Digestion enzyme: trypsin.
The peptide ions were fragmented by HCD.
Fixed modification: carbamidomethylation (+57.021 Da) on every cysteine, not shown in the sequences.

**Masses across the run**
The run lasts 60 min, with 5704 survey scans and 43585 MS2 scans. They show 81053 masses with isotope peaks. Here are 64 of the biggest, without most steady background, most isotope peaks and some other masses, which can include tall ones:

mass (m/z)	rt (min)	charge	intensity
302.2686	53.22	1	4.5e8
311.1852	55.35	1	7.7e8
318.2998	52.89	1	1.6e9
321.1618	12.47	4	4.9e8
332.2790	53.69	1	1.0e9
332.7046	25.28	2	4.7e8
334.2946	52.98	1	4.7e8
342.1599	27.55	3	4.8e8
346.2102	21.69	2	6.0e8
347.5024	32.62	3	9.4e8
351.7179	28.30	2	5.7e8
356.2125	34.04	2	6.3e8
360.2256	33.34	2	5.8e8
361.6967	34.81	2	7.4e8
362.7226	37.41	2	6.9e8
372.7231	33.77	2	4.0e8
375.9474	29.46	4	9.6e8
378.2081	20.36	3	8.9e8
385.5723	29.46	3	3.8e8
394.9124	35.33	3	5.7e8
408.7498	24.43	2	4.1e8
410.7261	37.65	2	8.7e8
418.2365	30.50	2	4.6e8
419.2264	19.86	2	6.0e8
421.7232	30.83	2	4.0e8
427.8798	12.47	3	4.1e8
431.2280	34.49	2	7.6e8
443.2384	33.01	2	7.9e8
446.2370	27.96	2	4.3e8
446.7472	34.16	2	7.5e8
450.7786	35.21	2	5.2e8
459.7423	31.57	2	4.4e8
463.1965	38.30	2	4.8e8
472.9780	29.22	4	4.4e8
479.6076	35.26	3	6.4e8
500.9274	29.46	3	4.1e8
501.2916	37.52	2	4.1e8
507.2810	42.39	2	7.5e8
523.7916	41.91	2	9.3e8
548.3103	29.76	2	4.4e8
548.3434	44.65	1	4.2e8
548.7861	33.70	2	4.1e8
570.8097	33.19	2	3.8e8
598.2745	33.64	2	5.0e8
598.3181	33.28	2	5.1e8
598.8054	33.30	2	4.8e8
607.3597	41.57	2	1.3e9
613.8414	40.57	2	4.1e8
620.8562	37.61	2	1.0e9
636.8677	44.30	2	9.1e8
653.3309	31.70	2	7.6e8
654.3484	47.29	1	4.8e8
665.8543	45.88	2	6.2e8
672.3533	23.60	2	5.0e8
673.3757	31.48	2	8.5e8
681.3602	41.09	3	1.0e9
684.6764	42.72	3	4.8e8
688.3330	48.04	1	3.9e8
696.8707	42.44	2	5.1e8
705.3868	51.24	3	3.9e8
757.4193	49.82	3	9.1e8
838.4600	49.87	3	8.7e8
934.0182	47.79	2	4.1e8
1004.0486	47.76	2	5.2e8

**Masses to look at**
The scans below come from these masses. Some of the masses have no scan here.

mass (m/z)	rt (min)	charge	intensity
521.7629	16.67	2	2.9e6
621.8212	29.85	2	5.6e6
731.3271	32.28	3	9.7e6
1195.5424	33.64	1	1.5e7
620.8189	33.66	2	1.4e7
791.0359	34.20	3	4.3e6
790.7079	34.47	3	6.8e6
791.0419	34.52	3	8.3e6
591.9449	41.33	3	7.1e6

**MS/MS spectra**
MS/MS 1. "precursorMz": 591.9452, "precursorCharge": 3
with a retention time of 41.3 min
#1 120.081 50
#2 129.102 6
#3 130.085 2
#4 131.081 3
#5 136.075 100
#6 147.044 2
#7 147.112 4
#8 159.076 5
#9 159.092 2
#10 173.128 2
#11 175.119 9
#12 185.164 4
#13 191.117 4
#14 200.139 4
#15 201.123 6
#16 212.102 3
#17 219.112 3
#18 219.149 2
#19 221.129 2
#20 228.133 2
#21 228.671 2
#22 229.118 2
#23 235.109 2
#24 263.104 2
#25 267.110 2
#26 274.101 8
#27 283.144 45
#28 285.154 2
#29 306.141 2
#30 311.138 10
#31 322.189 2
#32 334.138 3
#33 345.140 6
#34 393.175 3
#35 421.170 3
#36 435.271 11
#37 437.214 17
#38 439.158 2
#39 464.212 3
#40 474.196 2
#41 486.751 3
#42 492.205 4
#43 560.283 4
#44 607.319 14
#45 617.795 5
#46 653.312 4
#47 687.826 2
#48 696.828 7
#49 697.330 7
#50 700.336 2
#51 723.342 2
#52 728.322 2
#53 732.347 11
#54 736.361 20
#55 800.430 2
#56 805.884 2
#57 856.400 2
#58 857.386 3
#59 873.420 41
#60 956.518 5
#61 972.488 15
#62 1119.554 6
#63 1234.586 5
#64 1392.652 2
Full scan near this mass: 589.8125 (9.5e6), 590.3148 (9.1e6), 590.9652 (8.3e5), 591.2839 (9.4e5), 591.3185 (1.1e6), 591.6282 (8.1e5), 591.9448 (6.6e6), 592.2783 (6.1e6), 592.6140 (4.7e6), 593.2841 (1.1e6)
Best hit: YFASADFVHEGDLFR
Estimated confidence: 0.99
Labelled peaks: 120.081 = Imm-F, 131.081 = AS-CO internal, 136.075 = Imm-Y, 159.076 = AS internal, 175.119 = y1, 191.117 = FA-CO internal, 201.123 = DL-CO internal, 219.112 = FA internal, 229.118 = DL internal, 235.109 = DF-CO internal, 263.104 = DF internal, 267.110 = HE internal, 274.101 = SAD internal, 283.144 = a2, 311.138 = b2, 322.189 = y2, 334.138 = ADF internal, 345.140 = ASAD internal, 421.170 = SADF internal, 435.271 = y3, 437.214 = y7++, 439.158 = HEGD internal, 486.751 = y8++, 560.283 = y9++, 607.319 = y5, 617.795 = y10++, 653.312 = y11++, 687.826 = y12-H2O++, 696.828 = y12++, 697.330 = y12++ isotope, 723.342 = y13-H2O++, 732.347 = y13++, 736.361 = y6, 805.884 = y14++, 856.400 = y7-NH3, 873.420 = y7, 972.488 = y8, 1119.554 = y9, 1234.586 = y10, 1392.652 = y12

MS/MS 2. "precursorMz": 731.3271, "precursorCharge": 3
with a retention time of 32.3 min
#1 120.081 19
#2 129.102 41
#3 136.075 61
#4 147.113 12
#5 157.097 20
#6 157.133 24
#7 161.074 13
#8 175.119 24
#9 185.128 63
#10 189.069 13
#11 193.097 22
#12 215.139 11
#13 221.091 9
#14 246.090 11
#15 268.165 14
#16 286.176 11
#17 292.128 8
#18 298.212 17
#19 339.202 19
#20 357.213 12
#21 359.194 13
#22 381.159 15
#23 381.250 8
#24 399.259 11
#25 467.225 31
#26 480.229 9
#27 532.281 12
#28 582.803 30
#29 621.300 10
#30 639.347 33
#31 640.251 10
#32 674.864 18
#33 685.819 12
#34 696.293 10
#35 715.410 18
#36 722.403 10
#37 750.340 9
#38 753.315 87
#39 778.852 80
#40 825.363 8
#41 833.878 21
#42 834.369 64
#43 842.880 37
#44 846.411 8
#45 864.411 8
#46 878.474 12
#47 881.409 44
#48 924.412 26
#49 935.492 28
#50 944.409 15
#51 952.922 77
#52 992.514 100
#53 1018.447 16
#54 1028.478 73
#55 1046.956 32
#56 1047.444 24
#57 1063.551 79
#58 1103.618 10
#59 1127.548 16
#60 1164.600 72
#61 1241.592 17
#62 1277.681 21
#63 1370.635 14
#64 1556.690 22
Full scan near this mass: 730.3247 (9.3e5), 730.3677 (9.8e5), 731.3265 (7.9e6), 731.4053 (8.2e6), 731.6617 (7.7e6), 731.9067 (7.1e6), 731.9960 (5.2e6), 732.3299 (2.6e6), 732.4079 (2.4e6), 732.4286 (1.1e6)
Best hit: VGMGYQGEENVFKGNDYER
Estimated confidence: 0.99
Labelled peaks: 120.081 = Imm-F, 129.102 = a2, 136.075 = Imm-Y, 157.097 = b2, 161.074 = GM-CO internal, 175.119 = y1, 189.069 = GM internal, 193.097 = GY-CO internal, 221.091 = GY internal, 246.090 = GMG internal, 292.128 = YQ internal, 467.225 = y3, 621.300 = y10++, 685.819 = y11++, 696.293 = y5, 750.340 = y12++, 753.315 = y6, 778.852 = y13++, 833.878 = y14-H2O++, 834.369 = y14-NH3++, 842.880 = y14++, 881.409 = y7, 924.412 = y15++, 944.409 = y16-NH3++, 952.922 = y16++, 1018.447 = y17++, 1028.478 = y8, 1046.956 = y18++, 1127.548 = y9, 1241.592 = y10, 1370.635 = y11, 1556.690 = y13

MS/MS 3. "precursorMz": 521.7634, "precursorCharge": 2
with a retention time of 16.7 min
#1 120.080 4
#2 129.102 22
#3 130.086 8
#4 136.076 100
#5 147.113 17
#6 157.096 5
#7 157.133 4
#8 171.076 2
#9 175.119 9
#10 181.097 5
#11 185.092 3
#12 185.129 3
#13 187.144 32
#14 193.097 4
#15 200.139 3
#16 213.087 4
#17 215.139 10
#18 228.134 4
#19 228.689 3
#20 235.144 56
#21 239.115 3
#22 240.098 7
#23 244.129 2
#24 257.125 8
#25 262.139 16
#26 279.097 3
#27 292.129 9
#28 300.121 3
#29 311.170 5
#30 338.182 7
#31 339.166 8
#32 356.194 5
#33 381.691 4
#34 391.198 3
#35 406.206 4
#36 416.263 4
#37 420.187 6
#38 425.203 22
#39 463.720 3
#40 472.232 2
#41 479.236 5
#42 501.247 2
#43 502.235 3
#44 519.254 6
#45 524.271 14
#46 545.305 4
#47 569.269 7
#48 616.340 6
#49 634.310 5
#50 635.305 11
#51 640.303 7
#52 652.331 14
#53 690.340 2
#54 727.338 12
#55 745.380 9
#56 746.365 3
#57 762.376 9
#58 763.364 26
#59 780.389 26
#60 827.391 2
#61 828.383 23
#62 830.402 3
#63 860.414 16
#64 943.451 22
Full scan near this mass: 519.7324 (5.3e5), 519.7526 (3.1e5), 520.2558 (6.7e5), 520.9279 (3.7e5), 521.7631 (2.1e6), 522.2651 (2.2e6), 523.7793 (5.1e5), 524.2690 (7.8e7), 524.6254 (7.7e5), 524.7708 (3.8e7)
Best hit: VYQQVYDK
Estimated confidence: 0.99
Labelled peaks: 129.102 = y1-H2O, 130.086 = y1-NH3, 136.076 = Imm-Y, 147.113 = y1, 200.139 = QV-CO internal, 228.134 = QV internal, 235.144 = a2, 244.129 = y2-H2O, 257.125 = QQ internal, 262.139 = y2, 279.097 = YD internal, 292.129 = YQ internal, 356.194 = QQV internal, 381.691 = y6-H2O++, 391.198 = b3, 420.187 = YQQ internal, 425.203 = y3, 463.720 = y7-NH3++, 472.232 = y7++, 501.247 = b4-H2O, 519.254 = b4, 524.271 = y4, 635.305 = y5-NH3, 652.331 = y5, 762.376 = y6-H2O, 780.389 = y6, 943.451 = y7

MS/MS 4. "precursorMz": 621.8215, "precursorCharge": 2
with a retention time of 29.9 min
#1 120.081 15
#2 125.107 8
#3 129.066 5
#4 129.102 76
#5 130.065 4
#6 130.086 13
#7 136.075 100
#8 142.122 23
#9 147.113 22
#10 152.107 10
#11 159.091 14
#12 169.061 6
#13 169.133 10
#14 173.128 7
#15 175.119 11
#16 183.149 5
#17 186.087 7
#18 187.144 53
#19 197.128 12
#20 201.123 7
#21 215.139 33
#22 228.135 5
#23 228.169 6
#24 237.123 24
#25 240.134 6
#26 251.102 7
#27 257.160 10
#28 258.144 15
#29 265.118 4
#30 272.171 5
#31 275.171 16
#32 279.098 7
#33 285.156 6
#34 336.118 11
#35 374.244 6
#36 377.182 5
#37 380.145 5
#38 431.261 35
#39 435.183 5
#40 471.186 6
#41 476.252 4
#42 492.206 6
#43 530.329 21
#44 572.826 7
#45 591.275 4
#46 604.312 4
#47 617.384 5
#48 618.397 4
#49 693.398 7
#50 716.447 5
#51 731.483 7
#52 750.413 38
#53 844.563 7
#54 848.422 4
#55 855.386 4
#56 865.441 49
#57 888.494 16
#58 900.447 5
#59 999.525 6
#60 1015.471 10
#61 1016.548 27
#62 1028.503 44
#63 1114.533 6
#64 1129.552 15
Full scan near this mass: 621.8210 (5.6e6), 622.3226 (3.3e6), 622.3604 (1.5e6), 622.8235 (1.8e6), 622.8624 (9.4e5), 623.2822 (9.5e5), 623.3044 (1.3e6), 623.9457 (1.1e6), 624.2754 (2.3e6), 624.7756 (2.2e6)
Best hit: KVDYSFDQIK
Estimated confidence: 0.50
Alternatives: KVDYSFDIQK, 0.40; KEYYGVEVGAK, 0.05
Labelled peaks (best match): 120.081 = Imm-F, 129.102 = y1-H2O, 130.086 = y1-NH3, 136.075 = Imm-Y, 147.113 = y1, 228.169 = b2, 855.386 = b7, 900.447 = y7, 1015.471 = y8, 1114.533 = y9

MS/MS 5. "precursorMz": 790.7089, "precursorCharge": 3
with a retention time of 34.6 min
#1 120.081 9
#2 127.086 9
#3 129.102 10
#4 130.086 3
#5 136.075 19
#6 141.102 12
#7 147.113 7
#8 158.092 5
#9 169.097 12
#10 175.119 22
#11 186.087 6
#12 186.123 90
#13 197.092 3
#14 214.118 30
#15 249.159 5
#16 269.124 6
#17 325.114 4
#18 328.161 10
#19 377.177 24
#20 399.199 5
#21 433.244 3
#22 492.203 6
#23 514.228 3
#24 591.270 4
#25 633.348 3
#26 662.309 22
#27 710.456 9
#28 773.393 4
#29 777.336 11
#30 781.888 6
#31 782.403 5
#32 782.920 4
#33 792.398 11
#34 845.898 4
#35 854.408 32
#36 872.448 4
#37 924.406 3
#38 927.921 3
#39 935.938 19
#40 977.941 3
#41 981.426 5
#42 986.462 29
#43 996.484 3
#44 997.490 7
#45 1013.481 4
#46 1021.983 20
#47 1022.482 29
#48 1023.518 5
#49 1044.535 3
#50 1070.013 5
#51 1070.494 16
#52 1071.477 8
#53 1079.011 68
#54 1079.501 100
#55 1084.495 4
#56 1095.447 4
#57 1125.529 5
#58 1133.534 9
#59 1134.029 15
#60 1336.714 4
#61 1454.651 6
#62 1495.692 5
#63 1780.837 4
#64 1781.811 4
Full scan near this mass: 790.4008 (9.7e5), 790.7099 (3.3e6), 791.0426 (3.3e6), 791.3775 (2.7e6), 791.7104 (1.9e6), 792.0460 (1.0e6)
Best hit: NVNATYPRPVYNGFDAVDSDR
Estimated confidence: 0.99
Labelled peaks: 120.081 = Imm-F, 136.075 = Imm-Y, 158.092 = y1-NH3, 175.119 = y1, 186.087 = NA internal, 186.123 = a2, 197.092 = b2-NH3, 214.118 = b2, 328.161 = b3, 377.177 = y3, 399.199 = b4, 492.203 = y4, 591.270 = y5, 662.309 = y6, 777.336 = y7, 845.898 = b15-H2O++, 854.408 = y15++, 924.406 = y8, 935.938 = y16++, 977.941 = y17-NH3++, 981.426 = y9, 986.462 = y17++, 996.484 = b9-NH3, 1021.983 = y18++, 1022.482 = y18++ isotope, 1070.494 = y19-NH3++, 1079.011 = y19++, 1454.651 = y13

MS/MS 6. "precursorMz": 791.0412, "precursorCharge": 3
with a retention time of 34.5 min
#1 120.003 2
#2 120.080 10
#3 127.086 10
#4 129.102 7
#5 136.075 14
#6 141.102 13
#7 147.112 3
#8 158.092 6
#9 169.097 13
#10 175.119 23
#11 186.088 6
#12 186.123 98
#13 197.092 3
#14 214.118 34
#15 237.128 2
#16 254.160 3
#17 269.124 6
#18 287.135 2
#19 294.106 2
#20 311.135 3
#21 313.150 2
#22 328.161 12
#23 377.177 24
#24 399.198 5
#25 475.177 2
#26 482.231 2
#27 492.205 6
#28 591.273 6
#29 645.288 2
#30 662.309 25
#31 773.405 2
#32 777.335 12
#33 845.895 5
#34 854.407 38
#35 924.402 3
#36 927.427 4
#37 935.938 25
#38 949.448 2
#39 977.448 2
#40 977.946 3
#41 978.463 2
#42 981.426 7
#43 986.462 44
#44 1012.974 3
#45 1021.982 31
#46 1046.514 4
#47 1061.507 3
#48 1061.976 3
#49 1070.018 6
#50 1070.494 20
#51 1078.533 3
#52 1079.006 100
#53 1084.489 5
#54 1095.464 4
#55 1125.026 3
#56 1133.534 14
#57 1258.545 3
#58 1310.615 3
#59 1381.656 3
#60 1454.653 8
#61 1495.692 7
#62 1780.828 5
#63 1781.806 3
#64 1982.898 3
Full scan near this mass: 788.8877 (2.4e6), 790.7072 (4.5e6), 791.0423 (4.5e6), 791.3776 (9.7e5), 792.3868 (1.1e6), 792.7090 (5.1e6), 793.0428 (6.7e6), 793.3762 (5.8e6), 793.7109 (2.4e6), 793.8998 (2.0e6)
Best hit: NVNATYPRPVYNGFDAVDSDR isolated at M+1
Estimated confidence: 0.99
Labelled peaks: 120.080 = Imm-F, 136.075 = Imm-Y, 158.092 = y1-NH3, 175.119 = y1, 186.088 = NA internal, 186.123 = a2, 197.092 = b2-NH3, 214.118 = b2, 254.160 = PR internal, 287.135 = y5-H2O++, 311.135 = b3-NH3, 328.161 = b3, 377.177 = y3, 399.198 = b4, 475.177 = y4-NH3, 482.231 = b5-H2O, 492.205 = y4, 591.273 = y5, 662.309 = y6, 777.335 = y7, 845.895 = b15-H2O++, 854.407 = y15++, 924.402 = y8, 927.427 = y16-NH3++, 935.938 = y16++, 977.448 = y17-H2O++, 977.946 = y17-NH3++, 981.426 = y9, 986.462 = y17++, 1012.974 = y18-H2O++, 1021.982 = y18++, 1070.494 = y19-NH3++, 1079.006 = y19++, 1095.464 = y10, 1454.653 = y13

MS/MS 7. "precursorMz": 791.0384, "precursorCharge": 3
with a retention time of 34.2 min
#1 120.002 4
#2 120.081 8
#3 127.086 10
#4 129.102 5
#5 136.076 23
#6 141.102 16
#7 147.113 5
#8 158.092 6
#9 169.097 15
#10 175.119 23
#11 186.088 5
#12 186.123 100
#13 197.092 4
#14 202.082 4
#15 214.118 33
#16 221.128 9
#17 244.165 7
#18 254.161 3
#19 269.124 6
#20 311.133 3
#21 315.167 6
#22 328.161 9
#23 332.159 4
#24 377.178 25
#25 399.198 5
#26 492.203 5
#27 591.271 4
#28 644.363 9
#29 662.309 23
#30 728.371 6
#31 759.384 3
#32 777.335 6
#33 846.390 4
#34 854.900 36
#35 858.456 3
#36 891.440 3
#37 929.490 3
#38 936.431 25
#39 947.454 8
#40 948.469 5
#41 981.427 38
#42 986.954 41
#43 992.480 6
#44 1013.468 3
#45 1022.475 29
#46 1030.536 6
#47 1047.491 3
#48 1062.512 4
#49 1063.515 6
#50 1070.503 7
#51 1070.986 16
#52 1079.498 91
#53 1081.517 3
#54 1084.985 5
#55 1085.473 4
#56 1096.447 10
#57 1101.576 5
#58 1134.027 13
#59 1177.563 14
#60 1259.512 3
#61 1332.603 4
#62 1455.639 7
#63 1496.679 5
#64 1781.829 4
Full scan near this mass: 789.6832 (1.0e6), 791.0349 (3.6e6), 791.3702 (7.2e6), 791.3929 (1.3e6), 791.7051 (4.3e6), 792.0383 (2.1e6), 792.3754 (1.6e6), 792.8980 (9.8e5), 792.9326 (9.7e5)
Relative to scan 5, this peptide measures about 0.99 Da heavier. The peaks in common include that scan's b4, y1, y3, y4, y5, y6, y7 and y9. Shifted by that mass, divided by the ion's charge: that scan's y13 to 1455.639, y15++ to 854.900, y16++ to 936.431, y17++ to 986.954, y18++ to 1022.475.
Best hit: NVNATYPRPVYN[Deamidated]GFDAVDSDR
Estimated confidence: 0.99
Labelled peaks: 120.081 = Imm-F, 136.076 = Imm-Y, 158.092 = y1-NH3, 175.119 = y1, 186.088 = NA internal, 186.123 = a2, 197.092 = b2-NH3, 214.118 = b2, 254.161 = PR internal, 311.133 = b3-NH3, 328.161 = b3, 377.178 = y3, 399.198 = b4, 492.203 = y4, 591.271 = y5, 662.309 = y6, 728.371 = PRPVYN[Deamidated] internal, 777.335 = y7, 846.390 = b15-H2O++, 854.900 = y15++, 936.431 = y16++, 981.427 = y9, 986.954 = y17++, 1013.468 = y18-H2O++, 1022.475 = y18++, 1070.986 = y19-NH3++, 1079.498 = y19++, 1096.447 = y10, 1259.512 = y11, 1455.639 = y13

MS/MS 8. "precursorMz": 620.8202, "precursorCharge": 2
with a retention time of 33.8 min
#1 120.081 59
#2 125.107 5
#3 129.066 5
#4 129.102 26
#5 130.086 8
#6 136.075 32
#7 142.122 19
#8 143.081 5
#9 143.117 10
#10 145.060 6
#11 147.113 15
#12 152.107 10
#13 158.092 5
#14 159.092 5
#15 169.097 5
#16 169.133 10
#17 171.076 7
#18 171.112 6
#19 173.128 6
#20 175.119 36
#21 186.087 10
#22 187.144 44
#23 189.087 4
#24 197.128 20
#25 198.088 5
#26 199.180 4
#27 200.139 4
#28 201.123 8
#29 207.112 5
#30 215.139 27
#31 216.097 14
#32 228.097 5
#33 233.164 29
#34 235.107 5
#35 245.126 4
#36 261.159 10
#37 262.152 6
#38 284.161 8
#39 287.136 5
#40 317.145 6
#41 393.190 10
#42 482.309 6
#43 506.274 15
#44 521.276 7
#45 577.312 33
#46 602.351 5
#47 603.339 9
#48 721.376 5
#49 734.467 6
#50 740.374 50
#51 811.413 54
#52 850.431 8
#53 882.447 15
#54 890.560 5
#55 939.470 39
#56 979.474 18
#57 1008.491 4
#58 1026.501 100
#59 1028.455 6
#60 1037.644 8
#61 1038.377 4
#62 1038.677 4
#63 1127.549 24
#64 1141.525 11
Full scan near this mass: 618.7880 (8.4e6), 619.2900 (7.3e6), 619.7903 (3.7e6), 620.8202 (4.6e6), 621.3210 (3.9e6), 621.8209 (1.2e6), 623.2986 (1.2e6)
Best hit: LTSGAAYAMLSR
Estimated confidence: 0.99
Labelled peaks: 129.066 = GA internal, 136.075 = Imm-Y, 143.081 = AA internal, 145.060 = SG internal, 158.092 = y1-NH3, 171.076 = TS-H2O internal, 173.128 = LS-CO internal, 175.119 = y1, 187.144 = a2, 189.087 = TS internal, 197.128 = b2-H2O, 198.088 = SGA-H2O internal, 201.123 = LS internal, 207.112 = AY-CO internal, 215.139 = b2, 216.097 = SGA internal, 235.107 = AY internal, 245.126 = y2-NH3, 262.152 = y2, 284.161 = b3-H2O, 287.136 = SGAA internal, 317.145 = TSGA internal, 506.274 = y4, 577.312 = y5, 740.374 = y6, 811.413 = y7, 882.447 = y8, 939.470 = y9, 1008.491 = y10-H2O, 1026.501 = y10, 1127.549 = y11

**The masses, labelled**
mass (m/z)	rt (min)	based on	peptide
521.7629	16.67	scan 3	VYQQVYDK
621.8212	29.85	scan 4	KVDYSFDQIK (only a guess)
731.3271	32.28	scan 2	VGMGYQGEENVFKGNDYER
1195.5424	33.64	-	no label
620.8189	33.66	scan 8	LTSGAAYAMLSR
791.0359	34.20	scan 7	NVNATYPRPVYN[Deamidated]GFDAVDSDR
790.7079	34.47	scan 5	NVNATYPRPVYNGFDAVDSDR
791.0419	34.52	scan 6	NVNATYPRPVYNGFDAVDSDR isolated at M+1
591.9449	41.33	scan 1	YFASADFVHEGDLFR